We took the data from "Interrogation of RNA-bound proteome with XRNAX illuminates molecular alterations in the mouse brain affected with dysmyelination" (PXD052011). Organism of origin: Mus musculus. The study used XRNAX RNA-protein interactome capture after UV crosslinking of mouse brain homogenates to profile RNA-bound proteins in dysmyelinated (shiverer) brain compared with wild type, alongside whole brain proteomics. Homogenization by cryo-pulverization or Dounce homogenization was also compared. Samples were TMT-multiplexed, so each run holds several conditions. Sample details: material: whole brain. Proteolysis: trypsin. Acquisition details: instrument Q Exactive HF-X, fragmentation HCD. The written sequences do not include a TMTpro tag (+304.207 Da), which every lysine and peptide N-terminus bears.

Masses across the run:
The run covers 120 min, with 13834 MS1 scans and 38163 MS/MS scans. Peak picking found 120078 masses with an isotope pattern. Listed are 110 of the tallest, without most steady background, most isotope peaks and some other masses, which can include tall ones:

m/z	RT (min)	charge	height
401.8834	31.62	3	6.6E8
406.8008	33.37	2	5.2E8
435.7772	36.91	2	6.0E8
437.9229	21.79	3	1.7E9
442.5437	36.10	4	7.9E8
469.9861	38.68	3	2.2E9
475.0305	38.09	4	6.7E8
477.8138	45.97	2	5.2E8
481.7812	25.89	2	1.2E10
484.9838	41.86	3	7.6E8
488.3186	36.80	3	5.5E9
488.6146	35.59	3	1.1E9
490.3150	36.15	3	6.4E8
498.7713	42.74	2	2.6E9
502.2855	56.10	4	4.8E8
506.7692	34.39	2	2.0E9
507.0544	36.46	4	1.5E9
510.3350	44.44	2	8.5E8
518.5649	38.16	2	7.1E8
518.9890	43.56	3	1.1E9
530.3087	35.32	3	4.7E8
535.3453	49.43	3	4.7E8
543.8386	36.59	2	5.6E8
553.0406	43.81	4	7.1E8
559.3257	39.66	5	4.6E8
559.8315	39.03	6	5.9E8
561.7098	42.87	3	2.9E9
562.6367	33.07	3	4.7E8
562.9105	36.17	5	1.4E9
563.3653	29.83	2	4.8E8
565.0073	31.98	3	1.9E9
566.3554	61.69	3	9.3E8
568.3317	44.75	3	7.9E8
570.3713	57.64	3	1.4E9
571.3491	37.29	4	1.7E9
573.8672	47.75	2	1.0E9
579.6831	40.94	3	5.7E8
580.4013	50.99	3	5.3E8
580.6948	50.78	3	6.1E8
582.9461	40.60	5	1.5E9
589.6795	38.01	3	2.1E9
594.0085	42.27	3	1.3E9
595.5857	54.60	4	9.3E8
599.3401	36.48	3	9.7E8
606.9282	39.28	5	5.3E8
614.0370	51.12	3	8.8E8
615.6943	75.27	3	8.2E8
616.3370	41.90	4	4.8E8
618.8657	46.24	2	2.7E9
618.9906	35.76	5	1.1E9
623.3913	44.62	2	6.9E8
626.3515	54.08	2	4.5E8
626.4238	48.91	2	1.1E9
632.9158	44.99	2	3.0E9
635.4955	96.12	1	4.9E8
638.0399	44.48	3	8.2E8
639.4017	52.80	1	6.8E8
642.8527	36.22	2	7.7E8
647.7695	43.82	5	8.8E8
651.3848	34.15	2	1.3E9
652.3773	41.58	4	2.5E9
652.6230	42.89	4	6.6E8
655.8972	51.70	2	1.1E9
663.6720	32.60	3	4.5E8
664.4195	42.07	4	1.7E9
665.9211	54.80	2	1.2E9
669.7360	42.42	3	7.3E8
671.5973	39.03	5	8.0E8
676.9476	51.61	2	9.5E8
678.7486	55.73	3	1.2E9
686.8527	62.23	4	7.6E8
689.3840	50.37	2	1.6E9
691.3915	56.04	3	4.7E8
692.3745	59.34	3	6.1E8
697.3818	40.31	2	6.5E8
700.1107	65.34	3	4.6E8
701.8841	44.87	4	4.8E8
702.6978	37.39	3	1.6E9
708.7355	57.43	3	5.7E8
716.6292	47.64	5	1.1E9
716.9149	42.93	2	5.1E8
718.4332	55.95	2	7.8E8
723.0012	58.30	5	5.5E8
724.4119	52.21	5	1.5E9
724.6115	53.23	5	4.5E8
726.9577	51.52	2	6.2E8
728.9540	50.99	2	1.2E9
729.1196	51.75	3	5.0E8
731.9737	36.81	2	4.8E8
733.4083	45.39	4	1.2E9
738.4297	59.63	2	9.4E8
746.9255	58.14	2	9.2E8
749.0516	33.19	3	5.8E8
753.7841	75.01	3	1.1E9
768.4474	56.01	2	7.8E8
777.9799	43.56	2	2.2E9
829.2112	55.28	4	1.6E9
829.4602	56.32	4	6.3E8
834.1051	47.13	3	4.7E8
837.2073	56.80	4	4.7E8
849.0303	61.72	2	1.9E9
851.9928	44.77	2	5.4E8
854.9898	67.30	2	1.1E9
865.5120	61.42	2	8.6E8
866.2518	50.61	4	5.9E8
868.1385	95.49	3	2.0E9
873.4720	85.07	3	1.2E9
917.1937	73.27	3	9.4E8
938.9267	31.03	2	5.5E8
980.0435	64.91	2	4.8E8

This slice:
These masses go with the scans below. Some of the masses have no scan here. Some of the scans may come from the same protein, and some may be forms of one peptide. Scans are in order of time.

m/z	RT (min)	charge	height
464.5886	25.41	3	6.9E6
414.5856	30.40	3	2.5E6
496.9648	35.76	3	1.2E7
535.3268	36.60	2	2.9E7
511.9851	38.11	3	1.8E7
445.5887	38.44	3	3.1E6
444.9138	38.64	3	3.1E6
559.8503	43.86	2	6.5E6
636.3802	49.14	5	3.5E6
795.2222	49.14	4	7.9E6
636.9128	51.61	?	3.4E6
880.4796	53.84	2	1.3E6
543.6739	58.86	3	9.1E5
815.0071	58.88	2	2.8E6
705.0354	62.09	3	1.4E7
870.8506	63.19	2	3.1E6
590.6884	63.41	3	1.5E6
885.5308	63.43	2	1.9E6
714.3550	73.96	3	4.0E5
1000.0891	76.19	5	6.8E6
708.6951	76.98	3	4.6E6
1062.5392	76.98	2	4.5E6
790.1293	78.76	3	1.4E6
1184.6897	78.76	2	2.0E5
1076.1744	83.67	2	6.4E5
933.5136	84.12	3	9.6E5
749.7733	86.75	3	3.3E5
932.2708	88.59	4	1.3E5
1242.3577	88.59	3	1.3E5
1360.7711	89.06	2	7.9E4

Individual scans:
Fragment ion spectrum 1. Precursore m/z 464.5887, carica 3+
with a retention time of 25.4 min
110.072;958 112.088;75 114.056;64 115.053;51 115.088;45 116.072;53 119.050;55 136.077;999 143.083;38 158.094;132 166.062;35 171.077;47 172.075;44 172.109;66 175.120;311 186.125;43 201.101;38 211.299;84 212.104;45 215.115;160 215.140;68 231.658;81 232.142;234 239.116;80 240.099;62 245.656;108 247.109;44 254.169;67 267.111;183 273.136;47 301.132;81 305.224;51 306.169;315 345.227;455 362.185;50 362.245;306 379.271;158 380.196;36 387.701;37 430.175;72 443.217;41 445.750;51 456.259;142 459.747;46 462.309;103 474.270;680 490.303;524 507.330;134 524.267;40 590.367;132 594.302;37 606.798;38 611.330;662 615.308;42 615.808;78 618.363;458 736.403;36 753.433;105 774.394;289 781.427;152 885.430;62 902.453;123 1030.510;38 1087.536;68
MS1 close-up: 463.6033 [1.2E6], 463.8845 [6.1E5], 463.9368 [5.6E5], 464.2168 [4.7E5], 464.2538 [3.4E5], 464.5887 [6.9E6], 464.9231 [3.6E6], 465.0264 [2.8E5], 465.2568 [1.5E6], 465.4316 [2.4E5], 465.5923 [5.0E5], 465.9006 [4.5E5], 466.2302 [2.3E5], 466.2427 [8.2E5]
First choice: GQQYHEIGR, 0.99
Source protein: Sodium-driven chloride bicarbonate exchanger (Slc4a10, Q5DTL9) (or a close relative)
Fragment ions: {"136.077": "imm(Y)", "110.072": "imm(H)", "474.270": "y4", "611.330": "y5", "618.363": "b3", "345.227": "y3", "306.169": "y5++", "175.120": "y1", "774.394": "y6", "232.142": "y2", "267.111": "int HE", "215.115": "y2-NH3", "781.427": "b4", "456.259": "y4-H2O", "158.094": "y1-NH3", "590.367": "a3", "902.453": "y7", "301.132": "int YH", "239.116": "int HE-CO", "112.088": "imm(R-NH3)", "430.175": "int YHE", "885.430": "y7-NH3", "362.185": "int HEI-H2O", "273.136": "int YH-CO", "459.747": "b5++", "443.217": "y7-NH3++", "524.267": "b6++", "1030.510": "y8", "387.701": "y6++", "594.302": "y5-NH3", "380.196": "int HEI"}

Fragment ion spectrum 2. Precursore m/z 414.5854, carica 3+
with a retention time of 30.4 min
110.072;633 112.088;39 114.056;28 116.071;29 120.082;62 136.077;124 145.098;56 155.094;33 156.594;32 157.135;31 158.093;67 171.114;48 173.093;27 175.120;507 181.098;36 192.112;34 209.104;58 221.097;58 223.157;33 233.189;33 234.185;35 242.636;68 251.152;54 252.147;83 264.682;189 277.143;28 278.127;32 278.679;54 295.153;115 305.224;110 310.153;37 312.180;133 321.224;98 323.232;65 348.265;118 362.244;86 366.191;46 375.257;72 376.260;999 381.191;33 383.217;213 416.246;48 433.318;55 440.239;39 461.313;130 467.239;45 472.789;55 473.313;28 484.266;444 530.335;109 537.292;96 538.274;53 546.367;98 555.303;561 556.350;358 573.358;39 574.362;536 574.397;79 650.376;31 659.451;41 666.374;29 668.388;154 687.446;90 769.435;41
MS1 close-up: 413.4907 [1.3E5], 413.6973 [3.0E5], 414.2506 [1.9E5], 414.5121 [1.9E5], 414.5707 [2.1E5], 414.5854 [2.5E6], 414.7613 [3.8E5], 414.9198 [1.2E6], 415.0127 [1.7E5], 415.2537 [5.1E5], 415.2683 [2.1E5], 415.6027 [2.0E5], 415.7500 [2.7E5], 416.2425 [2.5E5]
First choice: APTLATAHR, 0.99
Source protein: Large neutral amino acids transporter small subunit 4 (Slc43a2, Q8CGA3)
Fragment ions: {"110.072": "imm(H)", "555.303": "y5", "574.362": "b3", "175.120": "y1", "484.266": "y4", "556.350": "b3-H2O", "383.217": "y3", "668.388": "y6", "312.180": "y2", "295.153": "y2-NH3", "537.292": "y5-H2O", "687.446": "b4", "242.636": "y4++", "158.093": "y1-NH3", "209.104": "int AH", "145.098": "int AT-CO", "538.274": "y5-NH3", "366.191": "y3-NH3", "467.239": "y4-NH3", "769.435": "y7", "112.088": "imm(R-NH3)", "310.153": "int TAH", "192.112": "y3++", "381.191": "int ATAH", "156.594": "y2++", "650.376": "y6-H2O", "173.093": "int AT"}

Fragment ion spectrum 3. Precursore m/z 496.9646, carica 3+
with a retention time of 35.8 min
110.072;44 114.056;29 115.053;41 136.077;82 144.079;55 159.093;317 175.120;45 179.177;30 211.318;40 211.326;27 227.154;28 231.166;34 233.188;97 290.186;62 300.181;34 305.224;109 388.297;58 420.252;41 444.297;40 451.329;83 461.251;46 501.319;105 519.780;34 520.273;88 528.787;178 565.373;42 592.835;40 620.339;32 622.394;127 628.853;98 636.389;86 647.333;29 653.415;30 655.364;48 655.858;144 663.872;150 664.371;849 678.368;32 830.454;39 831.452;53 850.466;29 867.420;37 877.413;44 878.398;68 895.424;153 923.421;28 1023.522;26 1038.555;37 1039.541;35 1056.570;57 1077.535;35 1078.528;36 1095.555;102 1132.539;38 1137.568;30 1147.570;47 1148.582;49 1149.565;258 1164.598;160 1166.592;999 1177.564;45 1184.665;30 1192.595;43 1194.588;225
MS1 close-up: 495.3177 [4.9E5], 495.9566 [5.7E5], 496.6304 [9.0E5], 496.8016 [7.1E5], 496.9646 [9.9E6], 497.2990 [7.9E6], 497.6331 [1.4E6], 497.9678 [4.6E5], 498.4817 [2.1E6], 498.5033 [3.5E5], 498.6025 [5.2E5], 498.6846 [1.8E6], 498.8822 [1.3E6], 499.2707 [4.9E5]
First choice: RGYWGNK, 0.95
Source protein: Small ribosomal subunit protein uS5 (Rps2, P25444)
Fragment ions: {"159.093": "imm(W)", "622.394": "y3", "501.319": "b2-NH3", "451.329": "y1", "136.077": "imm(Y)", "565.373": "y2", "1038.555": "b6", "231.166": "b1++", "519.780": "b6++", "653.415": "a3", "850.466": "b4-NH3"}

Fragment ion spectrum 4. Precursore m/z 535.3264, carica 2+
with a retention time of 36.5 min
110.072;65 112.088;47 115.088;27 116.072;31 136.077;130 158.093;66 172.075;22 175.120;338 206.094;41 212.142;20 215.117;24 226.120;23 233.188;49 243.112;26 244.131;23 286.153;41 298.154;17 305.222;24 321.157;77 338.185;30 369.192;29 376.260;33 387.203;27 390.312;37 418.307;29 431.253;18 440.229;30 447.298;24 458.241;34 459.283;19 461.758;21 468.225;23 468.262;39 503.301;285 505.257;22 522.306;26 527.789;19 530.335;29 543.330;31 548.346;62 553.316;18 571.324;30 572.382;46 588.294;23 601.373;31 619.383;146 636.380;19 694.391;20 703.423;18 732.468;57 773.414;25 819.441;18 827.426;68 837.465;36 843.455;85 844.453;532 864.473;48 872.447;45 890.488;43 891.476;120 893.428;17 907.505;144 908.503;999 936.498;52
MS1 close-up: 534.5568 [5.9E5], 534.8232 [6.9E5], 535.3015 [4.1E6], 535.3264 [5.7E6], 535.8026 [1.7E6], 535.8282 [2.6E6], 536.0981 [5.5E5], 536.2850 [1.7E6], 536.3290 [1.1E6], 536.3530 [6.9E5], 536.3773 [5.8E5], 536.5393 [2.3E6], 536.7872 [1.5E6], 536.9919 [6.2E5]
First choice: AATAIYR, 0.95
Source protein: a variant or close relative of RNA-binding protein Raly (Raly, Q64012)
Fragment ions: {"175.120": "y1", "619.383": "b4", "136.077": "imm(Y)", "321.157": "y2-NH3", "158.093": "y1-NH3", "548.346": "b3", "732.468": "b5", "112.088": "imm(R-NH3)", "376.260": "b1", "601.373": "b4-H2O", "338.185": "y2", "530.335": "b3-H2O", "522.306": "y4", "447.298": "b2", "226.120": "int ATA-H2O", "244.131": "int ATA", "694.391": "y6"}

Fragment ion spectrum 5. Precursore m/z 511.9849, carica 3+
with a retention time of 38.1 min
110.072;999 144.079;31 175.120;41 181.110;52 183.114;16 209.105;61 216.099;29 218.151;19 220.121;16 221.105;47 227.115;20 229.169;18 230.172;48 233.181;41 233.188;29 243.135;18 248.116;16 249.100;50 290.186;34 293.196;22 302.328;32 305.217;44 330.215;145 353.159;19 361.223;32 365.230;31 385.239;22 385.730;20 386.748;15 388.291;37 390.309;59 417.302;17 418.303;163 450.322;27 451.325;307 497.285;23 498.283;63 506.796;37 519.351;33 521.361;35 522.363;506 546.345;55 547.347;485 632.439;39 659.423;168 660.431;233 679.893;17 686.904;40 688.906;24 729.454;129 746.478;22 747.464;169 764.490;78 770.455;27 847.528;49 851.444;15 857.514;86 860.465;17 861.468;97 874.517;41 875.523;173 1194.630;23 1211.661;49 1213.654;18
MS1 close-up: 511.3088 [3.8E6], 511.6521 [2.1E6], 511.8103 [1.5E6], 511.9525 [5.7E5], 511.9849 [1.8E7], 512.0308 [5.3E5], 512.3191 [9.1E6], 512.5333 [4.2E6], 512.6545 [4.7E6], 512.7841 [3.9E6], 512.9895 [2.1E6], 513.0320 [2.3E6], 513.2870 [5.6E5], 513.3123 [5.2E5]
First choice: IEISQHAK, 0.99
Source protein: Large ribosomal subunit protein eL43 (Rpl37a, P61514)
Fragment ions: {"110.072": "imm(H)", "522.363": "y2", "547.347": "b2", "451.325": "y1", "660.431": "b3", "875.523": "b5", "747.464": "b4", "659.423": "y3", "418.303": "b1", "330.215": "y3++", "729.454": "b4-H2O", "857.514": "b5-H2O", "498.283": "b6-NH3++", "209.105": "int HA", "390.309": "a1", "181.110": "int HA-CO", "847.528": "a5", "305.217": "cleaved tag", "874.517": "y5", "632.439": "a3", "506.796": "b6++", "519.351": "a2", "216.099": "int SQ", "770.455": "y4-NH3", "385.730": "y4-NH3++", "353.159": "int SQH", "243.135": "int EI"}

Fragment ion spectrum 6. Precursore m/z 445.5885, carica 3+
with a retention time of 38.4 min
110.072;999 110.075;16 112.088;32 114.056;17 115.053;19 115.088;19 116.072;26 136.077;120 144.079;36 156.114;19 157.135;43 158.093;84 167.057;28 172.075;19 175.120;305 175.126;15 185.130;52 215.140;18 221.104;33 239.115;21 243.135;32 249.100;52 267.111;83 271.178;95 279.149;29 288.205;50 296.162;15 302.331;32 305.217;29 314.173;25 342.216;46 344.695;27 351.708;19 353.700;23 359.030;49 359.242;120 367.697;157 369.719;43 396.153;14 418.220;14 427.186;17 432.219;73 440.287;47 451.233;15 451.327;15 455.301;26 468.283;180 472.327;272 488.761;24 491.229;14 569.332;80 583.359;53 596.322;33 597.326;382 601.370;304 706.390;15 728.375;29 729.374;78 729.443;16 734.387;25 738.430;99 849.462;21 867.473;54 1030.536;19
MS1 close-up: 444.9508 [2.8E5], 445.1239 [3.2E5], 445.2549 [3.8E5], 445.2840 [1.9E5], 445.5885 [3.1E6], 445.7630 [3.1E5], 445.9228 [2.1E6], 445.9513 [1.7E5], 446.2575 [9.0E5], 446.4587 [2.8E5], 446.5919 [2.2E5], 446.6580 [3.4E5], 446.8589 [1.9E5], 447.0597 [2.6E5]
First choice: YEHELALR, 0.99
Source protein: Keratin, type I cytoskeletal 16 (KRT16, P08779, Homo sapiens) (or a close relative), a common contaminant
Fragment ions: {"110.072": "imm(H)", "597.326": "b2", "175.120": "y1", "601.370": "y5", "472.327": "y4", "468.283": "b1", "367.697": "b3++", "136.077": "imm(Y)", "359.242": "y3", "738.430": "y6", "271.178": "y2-NH3", "158.093": "y1-NH3", "267.111": "int EH", "569.332": "a2", "432.219": "b4++", "867.473": "y7", "583.359": "y5-H2O", "249.100": "int EH-H2O", "185.130": "int LA", "288.205": "y2", "440.287": "a1", "342.216": "y3-NH3", "369.719": "y6++", "157.135": "int LA-CO", "243.135": "int EL", "112.088": "imm(R-NH3)", "305.217": "cleaved tag", "455.301": "y4-NH3", "314.173": "int ELA", "734.387": "b3", "488.761": "b5++", "849.462": "y7-H2O", "239.115": "int EH-CO", "215.140": "int EL-CO", "296.162": "int ELA-H2O", "451.233": "int HELA", "706.390": "a3", "396.153": "int EHE"}

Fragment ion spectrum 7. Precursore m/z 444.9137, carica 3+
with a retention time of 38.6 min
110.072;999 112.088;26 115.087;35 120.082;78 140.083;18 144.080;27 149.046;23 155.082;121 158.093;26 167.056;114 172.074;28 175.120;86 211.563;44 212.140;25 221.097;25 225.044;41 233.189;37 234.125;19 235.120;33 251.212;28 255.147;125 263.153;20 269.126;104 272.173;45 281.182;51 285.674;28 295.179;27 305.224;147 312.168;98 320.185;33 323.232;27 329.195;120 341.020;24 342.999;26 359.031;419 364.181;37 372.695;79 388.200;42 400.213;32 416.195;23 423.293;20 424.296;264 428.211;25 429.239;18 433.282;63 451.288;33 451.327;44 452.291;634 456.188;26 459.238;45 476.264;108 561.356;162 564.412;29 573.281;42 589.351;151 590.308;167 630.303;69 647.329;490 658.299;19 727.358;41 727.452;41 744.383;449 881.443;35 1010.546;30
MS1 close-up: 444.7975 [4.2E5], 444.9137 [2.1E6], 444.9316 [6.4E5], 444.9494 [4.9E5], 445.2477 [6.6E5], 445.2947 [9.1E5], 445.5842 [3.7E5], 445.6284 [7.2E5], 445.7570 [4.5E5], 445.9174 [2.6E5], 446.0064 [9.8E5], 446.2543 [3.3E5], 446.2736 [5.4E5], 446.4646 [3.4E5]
First choice: FHPGNFGPR, 0.99
Source protein: Small ribosomal subunit protein mS25 (Mrps25, Q9D125)
Fragment ions: {"110.072": "imm(H)", "647.329": "y6", "744.383": "y7", "590.308": "y5", "561.356": "a2", "589.351": "b2", "255.147": "y2-NH3", "155.082": "int PG", "329.195": "y3", "476.264": "y4", "269.126": "int PGN", "312.168": "y3-NH3", "175.120": "y1", "372.695": "y7++", "120.082": "imm(F)", "630.303": "y6-NH3", "459.238": "y4-NH3", "272.173": "y2", "573.281": "y5-NH3", "727.358": "y7-NH3", "364.181": "y7-NH3++", "881.443": "y8", "235.120": "int HP", "172.074": "int GN", "295.179": "b2++", "112.088": "imm(R-NH3)", "158.093": "y1-NH3", "416.195": "int PGNF", "429.239": "b5++"}

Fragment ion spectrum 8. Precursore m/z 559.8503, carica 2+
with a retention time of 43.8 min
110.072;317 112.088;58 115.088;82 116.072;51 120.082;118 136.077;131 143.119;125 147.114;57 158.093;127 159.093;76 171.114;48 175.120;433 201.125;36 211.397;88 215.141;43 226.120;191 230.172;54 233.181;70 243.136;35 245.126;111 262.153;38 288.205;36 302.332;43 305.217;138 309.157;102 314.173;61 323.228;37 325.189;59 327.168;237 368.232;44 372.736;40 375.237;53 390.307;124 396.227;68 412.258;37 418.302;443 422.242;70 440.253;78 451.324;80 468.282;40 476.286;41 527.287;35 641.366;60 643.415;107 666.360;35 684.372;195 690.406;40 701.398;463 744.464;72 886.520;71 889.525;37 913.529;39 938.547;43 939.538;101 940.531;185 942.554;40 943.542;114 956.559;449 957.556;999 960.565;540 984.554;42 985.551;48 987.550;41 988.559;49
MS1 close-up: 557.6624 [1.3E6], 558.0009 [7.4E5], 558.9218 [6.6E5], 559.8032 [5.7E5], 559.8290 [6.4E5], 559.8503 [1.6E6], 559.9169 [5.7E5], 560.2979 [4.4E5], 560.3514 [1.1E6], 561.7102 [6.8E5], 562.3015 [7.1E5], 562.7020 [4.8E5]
First choice: LPQTLSR, 0.98
Source protein: Anterior gradient protein 2 homolog (Agr2, O88312)
Fragment ions: {"701.398": "y6", "418.302": "b1", "175.120": "y1", "327.168": "int PQT", "684.372": "y6-NH3", "305.217": "cleaved tag", "158.093": "y1-NH3", "390.307": "a1", "245.126": "y2-NH3", "643.415": "b3", "309.157": "int PQT-H2O", "440.253": "int PQTL", "744.464": "b4", "112.088": "imm(R-NH3)", "375.237": "y3", "476.286": "y4", "262.153": "y2", "527.287": "int PQTLS"}

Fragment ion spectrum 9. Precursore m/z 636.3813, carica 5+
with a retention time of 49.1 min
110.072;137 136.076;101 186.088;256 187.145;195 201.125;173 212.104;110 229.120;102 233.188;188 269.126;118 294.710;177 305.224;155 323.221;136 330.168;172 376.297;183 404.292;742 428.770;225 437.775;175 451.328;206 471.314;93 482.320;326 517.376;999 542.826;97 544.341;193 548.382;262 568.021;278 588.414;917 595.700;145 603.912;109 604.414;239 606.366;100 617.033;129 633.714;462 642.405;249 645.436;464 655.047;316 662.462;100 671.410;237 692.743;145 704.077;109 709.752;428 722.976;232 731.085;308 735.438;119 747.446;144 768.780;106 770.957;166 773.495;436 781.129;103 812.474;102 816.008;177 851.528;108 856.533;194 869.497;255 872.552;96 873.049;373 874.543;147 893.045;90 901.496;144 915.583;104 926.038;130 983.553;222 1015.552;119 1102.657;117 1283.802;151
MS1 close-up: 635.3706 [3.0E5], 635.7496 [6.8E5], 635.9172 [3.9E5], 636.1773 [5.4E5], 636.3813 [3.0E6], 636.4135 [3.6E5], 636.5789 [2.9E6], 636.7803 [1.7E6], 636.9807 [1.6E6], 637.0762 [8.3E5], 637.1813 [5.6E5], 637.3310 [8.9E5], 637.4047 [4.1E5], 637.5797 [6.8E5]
First choice: VLAGQTLDINM[Oxidation]AGEPKPNRPK, 0.99
Source protein: RNA-binding protein Raly (Raly, Q64012)
Fragment ions: {"517.376": "b2", "588.414": "b3", "404.292": "b1", "645.436": "b4", "773.495": "b5", "482.320": "y7+++", "655.047": "y12+++", "731.085": "y14+++", "568.021": "y10+++", "548.382": "y2", "186.088": "int GQ", "722.976": "y7++", "451.328": "y1", "856.533": "b6-H2O", "544.341": "y9+++", "376.297": "a1", "816.008": "y9++", "201.125": "int LD-CO", "330.168": "int TLD", "874.543": "b6", "692.743": "y13+++", "617.033": "y11+++", "1102.657": "b8", "212.104": "int PN", "851.528": "y10++", "768.780": "y15+++", "915.583": "y5", "229.120": "int LD"}

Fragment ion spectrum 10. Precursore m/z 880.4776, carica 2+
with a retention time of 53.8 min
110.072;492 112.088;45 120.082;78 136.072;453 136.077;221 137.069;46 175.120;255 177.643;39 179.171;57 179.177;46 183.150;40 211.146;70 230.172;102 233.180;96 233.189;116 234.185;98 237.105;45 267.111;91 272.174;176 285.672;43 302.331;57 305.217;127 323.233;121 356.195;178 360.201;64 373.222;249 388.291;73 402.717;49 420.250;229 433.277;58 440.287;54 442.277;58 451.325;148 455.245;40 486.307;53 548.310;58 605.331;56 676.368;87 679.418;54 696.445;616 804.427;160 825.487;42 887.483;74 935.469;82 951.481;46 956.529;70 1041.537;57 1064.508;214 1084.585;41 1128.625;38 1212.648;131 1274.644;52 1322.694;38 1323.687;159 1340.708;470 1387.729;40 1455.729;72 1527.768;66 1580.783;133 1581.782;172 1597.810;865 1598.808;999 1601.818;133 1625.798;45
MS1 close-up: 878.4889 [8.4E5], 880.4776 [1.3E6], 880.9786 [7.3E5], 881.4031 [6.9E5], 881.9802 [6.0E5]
First choice: DQGAQMEPLLPTR, 0.99
Source protein: Sodium-driven chloride bicarbonate exchanger (Slc4a10, Q5DTL9)
Fragment ions: {"696.445": "y6", "1340.708": "y12", "175.120": "y1", "373.222": "y3", "1064.508": "b7", "356.195": "y3-NH3", "804.427": "b5", "1323.687": "y12-NH3", "1212.648": "y11", "305.217": "cleaved tag", "676.368": "b4", "935.469": "b6", "956.529": "y8", "605.331": "b3", "679.418": "y6-NH3", "486.307": "y4", "1274.644": "b9", "112.088": "imm(R-NH3)", "825.487": "y7", "1084.585": "y9", "1387.729": "b10", "1322.694": "y12-H2O"}

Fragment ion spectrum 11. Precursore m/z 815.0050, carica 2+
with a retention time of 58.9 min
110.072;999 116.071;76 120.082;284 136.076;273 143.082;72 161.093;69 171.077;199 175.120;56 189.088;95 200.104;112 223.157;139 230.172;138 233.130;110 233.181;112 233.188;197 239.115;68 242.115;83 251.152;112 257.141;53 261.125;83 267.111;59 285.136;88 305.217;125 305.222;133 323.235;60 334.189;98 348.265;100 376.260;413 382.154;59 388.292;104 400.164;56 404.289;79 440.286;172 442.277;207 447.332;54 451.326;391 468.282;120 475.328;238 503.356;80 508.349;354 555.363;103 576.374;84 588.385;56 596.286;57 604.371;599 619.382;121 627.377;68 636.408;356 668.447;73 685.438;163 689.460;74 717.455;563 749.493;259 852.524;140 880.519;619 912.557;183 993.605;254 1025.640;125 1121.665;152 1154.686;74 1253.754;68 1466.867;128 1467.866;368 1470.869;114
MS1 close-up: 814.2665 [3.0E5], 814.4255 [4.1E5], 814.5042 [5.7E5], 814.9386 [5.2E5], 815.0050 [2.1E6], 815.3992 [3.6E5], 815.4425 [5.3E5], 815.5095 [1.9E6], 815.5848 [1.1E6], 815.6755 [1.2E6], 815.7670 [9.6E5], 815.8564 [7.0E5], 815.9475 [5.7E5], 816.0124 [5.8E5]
First choice: AVELYIQGK, 0.99
Source protein: Voltage-dependent calcium channel subunit alpha-2/delta-1 (Cacna2d1, O08532)
Fragment ions: {"880.519": "b5", "604.371": "b3", "717.455": "b4", "376.260": "b1", "451.326": "y1", "636.408": "y3", "508.349": "y2", "136.076": "imm(Y)", "749.493": "y4", "993.605": "b6", "475.328": "b2", "912.557": "y5", "1121.665": "b7", "852.524": "a5", "305.217": "cleaved tag", "1025.640": "y6", "619.382": "y3-NH3", "576.374": "a3", "1154.686": "y7", "689.460": "a4", "627.377": "y8++", "1253.754": "y8", "447.332": "a2"}

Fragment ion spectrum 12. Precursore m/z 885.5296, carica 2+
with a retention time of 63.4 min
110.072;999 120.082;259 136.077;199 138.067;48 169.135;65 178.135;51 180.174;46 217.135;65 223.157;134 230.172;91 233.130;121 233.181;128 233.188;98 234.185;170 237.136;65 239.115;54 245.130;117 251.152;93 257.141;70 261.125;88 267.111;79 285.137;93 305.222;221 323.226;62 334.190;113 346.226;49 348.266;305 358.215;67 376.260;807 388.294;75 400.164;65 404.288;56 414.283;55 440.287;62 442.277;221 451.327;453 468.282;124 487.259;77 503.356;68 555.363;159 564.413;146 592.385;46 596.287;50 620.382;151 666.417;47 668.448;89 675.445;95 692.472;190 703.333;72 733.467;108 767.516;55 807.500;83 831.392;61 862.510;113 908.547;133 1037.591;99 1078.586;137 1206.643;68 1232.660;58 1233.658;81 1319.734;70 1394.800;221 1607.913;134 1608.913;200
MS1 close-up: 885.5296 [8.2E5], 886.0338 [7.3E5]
First choice: APFLETDQLK, 0.99
Source protein: CD166 antigen (Alcam, Q61490)
Fragment ions: {"376.260": "b1", "451.327": "y1", "348.266": "a1", "120.082": "imm(F)", "1394.800": "y9", "692.472": "y3", "620.382": "b3", "564.413": "y2", "1078.586": "b7", "908.547": "y5", "862.510": "b5", "733.467": "b4", "1037.591": "y6", "675.445": "y3-NH3", "807.500": "y4", "487.259": "int PFLE", "1319.734": "b9", "1206.643": "b8", "358.215": "int PFL", "592.385": "a3"}

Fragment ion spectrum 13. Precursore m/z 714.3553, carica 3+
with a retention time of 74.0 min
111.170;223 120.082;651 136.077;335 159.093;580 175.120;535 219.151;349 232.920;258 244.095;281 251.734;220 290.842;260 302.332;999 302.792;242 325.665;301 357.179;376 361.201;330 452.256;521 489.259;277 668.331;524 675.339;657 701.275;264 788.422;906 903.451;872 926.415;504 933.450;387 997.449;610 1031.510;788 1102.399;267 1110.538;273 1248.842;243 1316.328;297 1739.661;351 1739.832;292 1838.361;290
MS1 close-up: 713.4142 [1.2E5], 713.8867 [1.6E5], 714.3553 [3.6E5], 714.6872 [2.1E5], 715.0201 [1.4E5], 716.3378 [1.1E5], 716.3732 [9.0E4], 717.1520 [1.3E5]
First choice: M[Oxidation]TDQ[Deamidated]EAIQDLWQWR, 0.95
Source protein: Nucleophosmin (Npm1, Q61937)
Fragment ions: {"788.422": "y5", "903.451": "y6", "1031.510": "y7", "675.339": "y4", "997.449": "b6", "159.093": "imm(W)", "175.120": "y1", "668.331": "b3", "452.256": "b1", "926.415": "b5", "933.450": "b6-CH4SO", "357.179": "int IQD", "361.201": "y2", "244.095": "int QD", "489.259": "y3", "1110.538": "b7"}

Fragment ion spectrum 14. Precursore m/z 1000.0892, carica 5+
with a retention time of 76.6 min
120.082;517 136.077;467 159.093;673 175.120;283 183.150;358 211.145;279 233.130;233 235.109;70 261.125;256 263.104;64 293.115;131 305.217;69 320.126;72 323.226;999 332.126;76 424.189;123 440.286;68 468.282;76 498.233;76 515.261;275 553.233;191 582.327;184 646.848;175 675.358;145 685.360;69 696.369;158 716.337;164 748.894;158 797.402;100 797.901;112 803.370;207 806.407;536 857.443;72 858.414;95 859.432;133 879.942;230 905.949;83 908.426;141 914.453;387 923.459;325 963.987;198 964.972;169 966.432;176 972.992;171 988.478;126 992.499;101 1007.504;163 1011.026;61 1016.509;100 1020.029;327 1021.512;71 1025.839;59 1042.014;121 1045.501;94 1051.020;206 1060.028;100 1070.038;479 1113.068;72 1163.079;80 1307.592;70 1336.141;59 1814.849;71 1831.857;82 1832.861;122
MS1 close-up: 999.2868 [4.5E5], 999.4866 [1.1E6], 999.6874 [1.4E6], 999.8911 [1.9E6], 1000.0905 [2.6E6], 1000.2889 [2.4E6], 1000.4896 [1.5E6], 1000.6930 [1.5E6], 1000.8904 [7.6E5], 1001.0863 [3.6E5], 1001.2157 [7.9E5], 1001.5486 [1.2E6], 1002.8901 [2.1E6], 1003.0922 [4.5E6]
First choice: unidentified

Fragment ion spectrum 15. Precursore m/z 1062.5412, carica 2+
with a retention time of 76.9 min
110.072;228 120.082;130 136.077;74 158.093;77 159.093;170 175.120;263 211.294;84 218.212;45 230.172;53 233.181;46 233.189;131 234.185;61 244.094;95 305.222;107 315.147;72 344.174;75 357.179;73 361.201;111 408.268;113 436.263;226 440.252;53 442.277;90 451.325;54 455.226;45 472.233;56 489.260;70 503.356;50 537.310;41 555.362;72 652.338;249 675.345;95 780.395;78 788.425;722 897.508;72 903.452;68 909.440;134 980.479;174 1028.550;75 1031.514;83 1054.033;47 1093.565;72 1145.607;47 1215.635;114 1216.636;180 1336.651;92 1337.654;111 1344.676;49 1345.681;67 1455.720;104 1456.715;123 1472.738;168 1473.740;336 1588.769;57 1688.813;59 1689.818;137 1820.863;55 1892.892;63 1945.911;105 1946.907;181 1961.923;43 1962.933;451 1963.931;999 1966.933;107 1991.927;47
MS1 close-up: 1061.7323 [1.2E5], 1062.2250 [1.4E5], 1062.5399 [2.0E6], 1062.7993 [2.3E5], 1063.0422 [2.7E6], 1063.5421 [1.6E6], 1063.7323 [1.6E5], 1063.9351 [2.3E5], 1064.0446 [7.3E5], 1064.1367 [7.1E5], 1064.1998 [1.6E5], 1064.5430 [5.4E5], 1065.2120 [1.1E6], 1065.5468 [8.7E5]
Against scan 13, this peptide measures about 16.98 Da lighter. Shared peaks include scan 13's y1, y2, y3, y4, y5, y6 and y7. Moved by the same mass: that scan's b5 to 909.440, b6 to 980.479, b7 to 1093.565.
First choice: MTDQEAIQDLWQWR, 0.99
Source protein: Nucleophosmin (Npm1, Q61937)
Fragment ions: {"788.425": "y5", "175.120": "y1", "652.338": "b3", "436.263": "b1", "980.479": "b6", "159.093": "imm(W)", "1472.738": "y11", "909.440": "b5", "1456.715": "y11-NH3 isotope", "1215.635": "y9", "408.268": "a1", "361.201": "y2", "1337.654": "b9 isotope", "1455.720": "y11-NH3", "675.345": "y4", "244.094": "int DQ", "1336.651": "b9", "1031.514": "y7", "780.395": "b4", "158.093": "y1-NH3", "344.174": "y2-NH3", "357.179": "int IQD", "1093.565": "b7", "315.147": "int WQ", "489.260": "y3", "903.452": "y6", "1345.681": "y10 isotope", "1688.813": "y13", "472.233": "y3-NH3", "1344.676": "y10", "1054.033": "prec-NH3++", "537.310": "b2"}

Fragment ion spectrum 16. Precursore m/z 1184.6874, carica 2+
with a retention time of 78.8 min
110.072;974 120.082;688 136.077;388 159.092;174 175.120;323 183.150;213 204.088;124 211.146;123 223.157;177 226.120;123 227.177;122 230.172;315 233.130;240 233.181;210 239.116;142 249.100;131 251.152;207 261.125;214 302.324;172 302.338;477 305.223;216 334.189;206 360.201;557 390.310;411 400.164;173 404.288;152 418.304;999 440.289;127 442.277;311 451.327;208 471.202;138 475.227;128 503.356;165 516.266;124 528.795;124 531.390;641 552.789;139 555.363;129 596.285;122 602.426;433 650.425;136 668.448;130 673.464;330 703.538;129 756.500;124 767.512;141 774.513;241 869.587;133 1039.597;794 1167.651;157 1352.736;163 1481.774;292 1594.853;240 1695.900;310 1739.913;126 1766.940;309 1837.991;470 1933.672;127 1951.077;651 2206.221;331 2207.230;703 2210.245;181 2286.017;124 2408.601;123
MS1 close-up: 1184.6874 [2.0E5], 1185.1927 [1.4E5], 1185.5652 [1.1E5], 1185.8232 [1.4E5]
First choice: IIAATIENAQPILQIDNAR, 0.99
Source protein: Keratin, type I cytoskeletal 16 (KRT16, P08779, Homo sapiens) (or a close relative), a common contaminant
Fragment ions: {"418.304": "b1", "1039.597": "y9", "1951.077": "y18", "531.390": "b2", "360.201": "y3", "1837.991": "y17", "602.426": "b3", "390.310": "a1", "673.464": "b4", "175.120": "y1", "1695.900": "y15", "1766.940": "y16", "1481.774": "y13", "774.513": "b5", "1594.853": "y14", "183.150": "int PI-CO", "1352.736": "y12", "1167.651": "y10", "869.587": "b6-H2O", "475.227": "y4", "756.500": "b5-H2O", "226.120": "int QP", "211.146": "int PI", "227.177": "int IL"}

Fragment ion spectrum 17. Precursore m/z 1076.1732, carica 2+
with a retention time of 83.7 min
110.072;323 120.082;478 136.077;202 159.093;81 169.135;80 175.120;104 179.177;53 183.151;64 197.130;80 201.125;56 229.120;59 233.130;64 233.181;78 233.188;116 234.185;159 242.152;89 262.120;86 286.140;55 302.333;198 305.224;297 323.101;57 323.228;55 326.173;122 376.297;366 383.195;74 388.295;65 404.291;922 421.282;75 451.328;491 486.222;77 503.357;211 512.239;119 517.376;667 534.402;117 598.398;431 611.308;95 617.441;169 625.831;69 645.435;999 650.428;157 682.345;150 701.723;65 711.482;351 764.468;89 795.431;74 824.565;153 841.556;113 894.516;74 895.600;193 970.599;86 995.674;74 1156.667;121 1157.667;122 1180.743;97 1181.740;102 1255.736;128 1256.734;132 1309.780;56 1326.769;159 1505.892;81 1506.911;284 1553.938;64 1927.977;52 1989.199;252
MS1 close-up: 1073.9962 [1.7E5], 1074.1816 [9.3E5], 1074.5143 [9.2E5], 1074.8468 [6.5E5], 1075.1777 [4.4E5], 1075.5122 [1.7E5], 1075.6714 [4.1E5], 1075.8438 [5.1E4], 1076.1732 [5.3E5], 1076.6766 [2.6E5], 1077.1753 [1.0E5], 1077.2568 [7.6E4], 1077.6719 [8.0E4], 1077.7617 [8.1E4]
First choice: VLQPVEGEVAILFK isolated at M+1, 0.99
Source protein: CD166 antigen (Alcam, Q61490)
Fragment ions: {"645.435": "b3", "404.291": "b1", "517.376": "b2", "451.328": "y1", "120.082": "imm(F)", "598.398": "y2", "376.297": "a1", "711.482": "y3", "895.600": "y5", "617.441": "a3", "1326.769": "b10", "824.565": "y4", "1256.734": "b9 isotope", "1255.736": "b9", "326.173": "int PVE", "1157.667": "b8 isotope", "1156.667": "b8", "512.239": "int PVEGE", "841.556": "b5", "1181.740": "y8 isotope", "1180.743": "y8", "611.308": "int PVEGEV", "242.152": "int LQ", "970.599": "b6", "1505.892": "y11", "197.130": "int PV", "169.135": "int PV-CO", "383.195": "int PVEG", "229.120": "int VE", "201.125": "int VE-CO", "1309.780": "y9", "286.140": "int VEG"}

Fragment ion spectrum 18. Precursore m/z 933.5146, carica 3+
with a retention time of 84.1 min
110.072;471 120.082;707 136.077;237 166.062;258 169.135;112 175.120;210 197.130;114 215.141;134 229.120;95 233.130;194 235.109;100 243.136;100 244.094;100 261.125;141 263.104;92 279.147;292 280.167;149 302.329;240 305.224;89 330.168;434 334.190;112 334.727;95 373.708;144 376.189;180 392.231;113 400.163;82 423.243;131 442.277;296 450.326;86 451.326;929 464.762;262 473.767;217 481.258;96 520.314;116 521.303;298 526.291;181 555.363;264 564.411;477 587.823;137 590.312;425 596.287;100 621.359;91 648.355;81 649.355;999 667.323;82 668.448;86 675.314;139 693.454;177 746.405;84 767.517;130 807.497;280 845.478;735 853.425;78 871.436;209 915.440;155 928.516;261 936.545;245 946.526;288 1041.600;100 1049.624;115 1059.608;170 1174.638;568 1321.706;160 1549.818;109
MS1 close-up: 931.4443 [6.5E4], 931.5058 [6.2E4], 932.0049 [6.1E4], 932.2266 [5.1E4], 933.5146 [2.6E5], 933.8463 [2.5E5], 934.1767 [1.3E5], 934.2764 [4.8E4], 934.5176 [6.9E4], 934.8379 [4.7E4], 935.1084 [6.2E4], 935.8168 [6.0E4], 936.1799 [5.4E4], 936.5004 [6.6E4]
First choice: SQEPVTLDFLDAELENEIK, 0.99
Source protein: Voltage-dependent calcium channel subunit alpha-2/delta-1 (Cacna2d1, O08532)
Fragment ions: {"649.355": "b3", "451.326": "y1", "845.478": "b5", "120.082": "imm(F)", "1174.638": "b8", "564.411": "y2", "330.168": "int TLD", "946.526": "b6", "807.497": "y4", "928.516": "b6-H2O", "936.545": "y5", "526.291": "int PVTLD", "376.189": "int LDF", "693.454": "y3", "1059.608": "b7", "1321.706": "b9", "215.141": "int TL", "520.314": "b2", "1049.624": "y6", "197.130": "int PV", "169.135": "int PV-CO", "1549.818": "b11", "244.094": "int EN", "243.136": "int EL", "1041.600": "b7-H2O", "235.109": "int DF-CO", "229.120": "int LD", "263.104": "int DF", "621.359": "a3", "746.405": "b4"}

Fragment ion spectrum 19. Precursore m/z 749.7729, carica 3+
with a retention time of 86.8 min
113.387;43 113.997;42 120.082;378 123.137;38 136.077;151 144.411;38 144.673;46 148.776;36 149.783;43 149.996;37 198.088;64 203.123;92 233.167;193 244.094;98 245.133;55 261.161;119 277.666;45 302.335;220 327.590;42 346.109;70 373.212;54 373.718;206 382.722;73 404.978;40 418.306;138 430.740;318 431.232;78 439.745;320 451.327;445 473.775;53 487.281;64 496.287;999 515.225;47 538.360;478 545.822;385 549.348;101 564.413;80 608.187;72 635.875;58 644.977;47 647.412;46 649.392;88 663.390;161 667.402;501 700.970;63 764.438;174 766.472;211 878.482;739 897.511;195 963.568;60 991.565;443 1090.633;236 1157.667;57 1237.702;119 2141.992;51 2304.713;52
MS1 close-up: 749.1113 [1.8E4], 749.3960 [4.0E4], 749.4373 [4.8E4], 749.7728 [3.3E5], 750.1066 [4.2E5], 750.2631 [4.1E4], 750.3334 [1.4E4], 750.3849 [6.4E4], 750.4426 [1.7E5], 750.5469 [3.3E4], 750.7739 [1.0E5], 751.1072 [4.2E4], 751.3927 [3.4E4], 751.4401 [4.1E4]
First choice: LMNTNLVFIMVESK, 0.99
Source protein: Voltage-dependent calcium channel subunit alpha-2/delta-1 (Cacna2d1, O08532)
Fragment ions: {"878.482": "b5", "667.402": "y3", "538.360": "y2", "451.327": "y1", "991.565": "b6", "120.082": "imm(F)", "1090.633": "b7", "766.472": "y4", "897.511": "y5", "233.167": "int FI-CO", "764.438": "b4", "663.390": "b3", "418.306": "b1", "261.161": "int FI", "1237.702": "b8", "549.348": "b2", "649.392": "y3-H2O", "963.568": "a6", "1157.667": "y7", "245.133": "int IM"}

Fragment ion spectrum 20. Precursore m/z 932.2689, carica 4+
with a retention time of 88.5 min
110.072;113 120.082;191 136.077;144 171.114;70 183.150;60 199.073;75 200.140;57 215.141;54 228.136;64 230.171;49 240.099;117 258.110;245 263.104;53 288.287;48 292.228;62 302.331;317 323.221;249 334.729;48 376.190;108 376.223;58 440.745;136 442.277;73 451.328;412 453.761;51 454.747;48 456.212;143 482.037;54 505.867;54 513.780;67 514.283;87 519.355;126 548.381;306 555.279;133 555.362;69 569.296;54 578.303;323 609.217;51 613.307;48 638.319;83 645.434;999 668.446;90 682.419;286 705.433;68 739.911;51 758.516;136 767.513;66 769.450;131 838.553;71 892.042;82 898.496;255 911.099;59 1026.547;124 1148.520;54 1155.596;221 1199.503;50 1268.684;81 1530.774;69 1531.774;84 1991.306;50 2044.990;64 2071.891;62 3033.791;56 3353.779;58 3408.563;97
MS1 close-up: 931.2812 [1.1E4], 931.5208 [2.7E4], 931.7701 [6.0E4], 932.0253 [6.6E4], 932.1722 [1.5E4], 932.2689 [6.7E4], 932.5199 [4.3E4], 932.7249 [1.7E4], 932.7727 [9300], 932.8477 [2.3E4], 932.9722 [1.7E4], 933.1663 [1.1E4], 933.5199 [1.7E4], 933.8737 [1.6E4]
First choice: TIYSEQEIFDIYYPTEQVTIQVLPPK isolated at M+3, 0.85; alternatively anything else, 0.15
Source protein: CD166 antigen (Alcam, Q61490)
Fragment ions: {"645.434": "y3", "451.328": "y1", "548.381": "y2", "682.419": "b3", "898.496": "b5", "323.221": "y3++", "258.110": "int EQ", "1155.596": "b7", "120.082": "imm(F)", "136.077": "imm(Y)", "456.212": "int PTEQ", "758.516": "y4", "769.450": "b4", "519.355": "b2", "1026.547": "b6", "240.099": "int EQ-H2O", "376.190": "int IFD", "1531.774": "b10 isotope", "1268.684": "b8", "1530.774": "b10", "228.136": "int QV", "200.140": "int QV-CO", "215.141": "int TI", "263.104": "int FD"}

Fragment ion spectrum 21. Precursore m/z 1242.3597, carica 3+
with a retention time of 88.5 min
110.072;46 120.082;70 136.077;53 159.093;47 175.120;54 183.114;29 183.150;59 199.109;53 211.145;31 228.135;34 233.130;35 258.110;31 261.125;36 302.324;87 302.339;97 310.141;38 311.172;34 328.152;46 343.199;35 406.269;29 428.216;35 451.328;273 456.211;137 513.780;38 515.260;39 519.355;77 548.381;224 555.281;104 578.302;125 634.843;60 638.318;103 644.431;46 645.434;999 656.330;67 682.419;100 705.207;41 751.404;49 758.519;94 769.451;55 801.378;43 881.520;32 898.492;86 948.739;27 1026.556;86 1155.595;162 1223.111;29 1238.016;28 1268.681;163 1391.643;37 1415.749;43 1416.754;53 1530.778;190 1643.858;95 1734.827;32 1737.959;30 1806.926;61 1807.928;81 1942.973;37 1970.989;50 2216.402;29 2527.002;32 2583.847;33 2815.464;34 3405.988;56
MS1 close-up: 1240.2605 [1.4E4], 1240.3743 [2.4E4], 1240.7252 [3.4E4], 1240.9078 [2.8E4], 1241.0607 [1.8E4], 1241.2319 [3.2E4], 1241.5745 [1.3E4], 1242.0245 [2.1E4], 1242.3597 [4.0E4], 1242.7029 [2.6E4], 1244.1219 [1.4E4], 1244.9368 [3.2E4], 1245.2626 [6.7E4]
First choice: TIYSEQEIFDIYYPTEQVTIQVLPPK isolated at M+2, 0.95
Source protein: CD166 antigen (Alcam, Q61490)
Fragment ions: {"645.434": "y3", "451.328": "y1", "548.381": "y2", "1530.778": "b10", "1268.681": "b8", "1155.595": "b7", "456.211": "int PTEQ", "555.281": "int PTEQV", "682.419": "b3", "1643.858": "b11", "758.519": "y4", "898.492": "b5", "1026.556": "b6", "1807.928": "b12 isotope", "519.355": "b2", "120.082": "imm(F)", "656.330": "int PTEQVT", "1806.926": "b12", "183.150": "int LP-CO", "769.451": "b4", "136.077": "imm(Y)", "1416.754": "b9 isotope", "199.109": "int PT", "328.152": "int PTE", "1415.749": "b9", "310.141": "int PTE-H2O", "261.125": "int YP", "233.130": "int YP-CO", "343.199": "int TIQ", "228.135": "int QV", "258.110": "int EQ", "211.145": "int LP", "406.269": "b1"}

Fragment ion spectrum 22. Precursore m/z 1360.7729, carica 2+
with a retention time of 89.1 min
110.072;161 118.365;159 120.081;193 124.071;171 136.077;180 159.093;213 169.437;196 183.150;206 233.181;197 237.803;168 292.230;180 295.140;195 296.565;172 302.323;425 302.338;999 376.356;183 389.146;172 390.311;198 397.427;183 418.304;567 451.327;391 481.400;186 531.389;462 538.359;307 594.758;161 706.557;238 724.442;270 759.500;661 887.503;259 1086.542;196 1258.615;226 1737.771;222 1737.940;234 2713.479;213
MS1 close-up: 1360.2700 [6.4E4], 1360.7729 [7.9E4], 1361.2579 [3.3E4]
First choice: ILLDAGFTNELVQNYWSK isolated at M+1, 0.80; alternatively anything else, 0.20
Source protein: Voltage-dependent calcium channel subunit alpha-2/delta-1 (Cacna2d1, O08532), if the peptide is right
Fragment ions: {"759.500": "b4", "418.304": "b1", "531.389": "b2", "451.327": "y1", "538.359": "y2", "724.442": "y3", "887.503": "y4", "159.093": "imm(W)", "390.311": "a1", "120.081": "imm(F)", "136.077": "imm(Y)"}

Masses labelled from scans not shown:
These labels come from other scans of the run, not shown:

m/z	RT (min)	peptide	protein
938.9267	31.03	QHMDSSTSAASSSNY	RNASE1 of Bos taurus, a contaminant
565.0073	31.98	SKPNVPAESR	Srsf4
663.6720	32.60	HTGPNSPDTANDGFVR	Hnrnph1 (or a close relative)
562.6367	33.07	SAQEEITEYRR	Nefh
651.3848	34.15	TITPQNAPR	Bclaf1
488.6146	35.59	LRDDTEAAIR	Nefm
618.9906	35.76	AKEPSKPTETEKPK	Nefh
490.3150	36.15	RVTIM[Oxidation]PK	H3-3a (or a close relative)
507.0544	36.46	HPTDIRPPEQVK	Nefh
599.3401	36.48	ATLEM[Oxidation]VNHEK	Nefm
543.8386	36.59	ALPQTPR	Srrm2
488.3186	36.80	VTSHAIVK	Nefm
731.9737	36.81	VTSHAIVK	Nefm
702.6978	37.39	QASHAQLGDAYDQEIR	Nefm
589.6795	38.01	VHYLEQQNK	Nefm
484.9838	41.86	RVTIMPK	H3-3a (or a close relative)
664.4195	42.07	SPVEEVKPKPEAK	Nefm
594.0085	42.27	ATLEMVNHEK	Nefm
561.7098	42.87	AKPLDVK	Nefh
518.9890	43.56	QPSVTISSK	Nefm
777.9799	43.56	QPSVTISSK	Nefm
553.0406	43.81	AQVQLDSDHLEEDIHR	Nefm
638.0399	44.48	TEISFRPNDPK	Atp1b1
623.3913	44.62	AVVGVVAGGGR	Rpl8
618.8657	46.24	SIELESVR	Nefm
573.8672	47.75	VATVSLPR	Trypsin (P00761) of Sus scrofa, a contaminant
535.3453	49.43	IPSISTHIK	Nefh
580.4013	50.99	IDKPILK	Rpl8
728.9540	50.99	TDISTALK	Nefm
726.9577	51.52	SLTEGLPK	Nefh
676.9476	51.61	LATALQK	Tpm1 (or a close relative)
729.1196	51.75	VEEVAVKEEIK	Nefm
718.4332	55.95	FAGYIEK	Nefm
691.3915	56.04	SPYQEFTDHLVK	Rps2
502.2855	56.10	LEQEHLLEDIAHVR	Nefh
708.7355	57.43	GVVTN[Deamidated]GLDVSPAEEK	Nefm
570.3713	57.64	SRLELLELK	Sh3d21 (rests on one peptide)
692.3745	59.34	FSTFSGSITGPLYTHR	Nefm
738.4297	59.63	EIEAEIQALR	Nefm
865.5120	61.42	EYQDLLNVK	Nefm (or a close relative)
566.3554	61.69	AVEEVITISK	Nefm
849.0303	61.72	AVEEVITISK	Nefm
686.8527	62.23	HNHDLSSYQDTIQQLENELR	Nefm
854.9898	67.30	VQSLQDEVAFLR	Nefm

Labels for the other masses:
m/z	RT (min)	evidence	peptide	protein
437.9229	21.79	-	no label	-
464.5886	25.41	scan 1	GQQYHEIGR	Slc4a10 (or a close relative)
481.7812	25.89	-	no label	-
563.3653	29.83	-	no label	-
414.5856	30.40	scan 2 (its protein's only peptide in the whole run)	APTLATAHR	Slc43a2 (rests on one peptide)
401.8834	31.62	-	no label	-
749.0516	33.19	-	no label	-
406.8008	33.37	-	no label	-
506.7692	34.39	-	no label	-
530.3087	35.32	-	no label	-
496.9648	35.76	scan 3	RGYWGNK	Rps2
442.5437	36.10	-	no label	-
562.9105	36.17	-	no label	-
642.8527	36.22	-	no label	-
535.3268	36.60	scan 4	AATAIYR	a variant or close relative of Raly
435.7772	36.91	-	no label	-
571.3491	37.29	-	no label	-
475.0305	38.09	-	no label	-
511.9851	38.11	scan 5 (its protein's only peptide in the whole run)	IEISQHAK	Rpl37a (rests on one peptide)
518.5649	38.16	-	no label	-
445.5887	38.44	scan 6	YEHELALR	KRT16 of Homo sapiens (or a close relative), a contaminant
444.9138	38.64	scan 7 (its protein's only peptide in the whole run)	FHPGNFGPR	Mrps25 (rests on one peptide)
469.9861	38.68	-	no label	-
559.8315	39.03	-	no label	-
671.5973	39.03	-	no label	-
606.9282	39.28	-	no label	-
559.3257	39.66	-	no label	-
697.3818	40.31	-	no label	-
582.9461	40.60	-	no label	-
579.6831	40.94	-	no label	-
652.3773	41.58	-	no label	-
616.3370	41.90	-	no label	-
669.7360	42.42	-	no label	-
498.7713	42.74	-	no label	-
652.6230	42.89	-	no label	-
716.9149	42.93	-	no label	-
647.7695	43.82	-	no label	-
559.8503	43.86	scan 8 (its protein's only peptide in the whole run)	LPQTLSR	Agr2 (rests on one peptide)
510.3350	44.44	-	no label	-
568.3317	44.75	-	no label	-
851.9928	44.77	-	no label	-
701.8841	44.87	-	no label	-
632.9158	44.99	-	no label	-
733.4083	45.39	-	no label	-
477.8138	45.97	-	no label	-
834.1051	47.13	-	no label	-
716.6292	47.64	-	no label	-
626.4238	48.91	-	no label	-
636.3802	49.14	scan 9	VLAGQTLDINM[Oxidation]AGEPKPNRPK	Raly
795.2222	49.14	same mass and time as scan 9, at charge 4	VLAGQTLDINM[Oxidation]AGEPKPNRPK	Raly
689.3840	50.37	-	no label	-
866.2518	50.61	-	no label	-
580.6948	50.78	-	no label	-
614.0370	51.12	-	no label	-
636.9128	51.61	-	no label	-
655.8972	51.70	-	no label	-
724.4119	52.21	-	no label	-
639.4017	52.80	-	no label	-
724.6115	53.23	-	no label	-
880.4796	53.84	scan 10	DQGAQMEPLLPTR	Slc4a10
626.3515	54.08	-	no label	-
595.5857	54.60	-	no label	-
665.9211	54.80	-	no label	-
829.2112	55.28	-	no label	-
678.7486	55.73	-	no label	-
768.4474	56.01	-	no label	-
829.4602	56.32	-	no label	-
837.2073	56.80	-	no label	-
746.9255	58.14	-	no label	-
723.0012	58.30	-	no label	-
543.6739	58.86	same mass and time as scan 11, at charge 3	AVELYIQGK	Cacna2d1
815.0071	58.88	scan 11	AVELYIQGK	Cacna2d1
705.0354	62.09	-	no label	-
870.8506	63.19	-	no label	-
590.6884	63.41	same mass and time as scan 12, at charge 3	APFLETDQLK	Alcam
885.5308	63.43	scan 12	APFLETDQLK	Alcam
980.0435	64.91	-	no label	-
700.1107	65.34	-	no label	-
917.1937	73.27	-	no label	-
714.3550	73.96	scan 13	M[Oxidation]TDQ[Deamidated]EAIQDLWQWR	Npm1
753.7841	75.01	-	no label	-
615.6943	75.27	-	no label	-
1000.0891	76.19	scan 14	no label	-
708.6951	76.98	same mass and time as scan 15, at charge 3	MTDQEAIQDLWQWR	Npm1
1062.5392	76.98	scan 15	MTDQEAIQDLWQWR	Npm1
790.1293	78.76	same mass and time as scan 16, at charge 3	IIAATIENAQPILQIDNAR	KRT16 of Homo sapiens (or a close relative), a contaminant
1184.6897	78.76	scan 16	IIAATIENAQPILQIDNAR	KRT16 of Homo sapiens (or a close relative), a contaminant
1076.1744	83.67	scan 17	VLQPVEGEVAILFK isolated at M+1	Alcam
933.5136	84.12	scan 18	SQEPVTLDFLDAELENEIK	Cacna2d1
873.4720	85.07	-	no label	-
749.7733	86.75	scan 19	LMNTNLVFIMVESK	Cacna2d1
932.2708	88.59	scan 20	TIYSEQEIFDIYYPTEQVTIQVLPPK isolated at M+3	Alcam
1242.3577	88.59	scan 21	TIYSEQEIFDIYYPTEQVTIQVLPPK isolated at M+2	Alcam
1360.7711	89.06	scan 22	ILLDAGFTNELVQNYWSK isolated at M+1 (uncertain)	Cacna2d1, if the peptide is right
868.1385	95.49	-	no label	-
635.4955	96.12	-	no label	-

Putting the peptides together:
- Scans 1 and 10: 2 peptides of Sodium-driven chloride bicarbonate exchanger (Slc4a10, Q5DTL9). These scans cover residues 5-17 and 381-389 of its 1118 residues. 1 of the peptides could also come from a close relative.
- Scans 4 and 9: 2 peptides of RNA-binding protein Raly (Raly, Q64012) or of its close relatives.
- Scans 6 and 16: 2 peptides of Keratin, type I cytoskeletal 16 (KRT16, P08779, Homo sapiens), a common contaminant. These scans cover residues 178-196 and 206-213 of its 473 residues.
- Scans 11, 18 and 19: 3 peptides of Voltage-dependent calcium channel subunit alpha-2/delta-1 (Cacna2d1, O08532). These scans cover residues 553-571, 797-805 and 1008-1021 of its 1103 residues. Scan 22 may belong here too.
- Scans 12, 17, 20 and 21: 3 peptides of CD166 antigen (Alcam, Q61490). These scans cover residues 143-152, 176-189 and 232-257 of its 583 residues.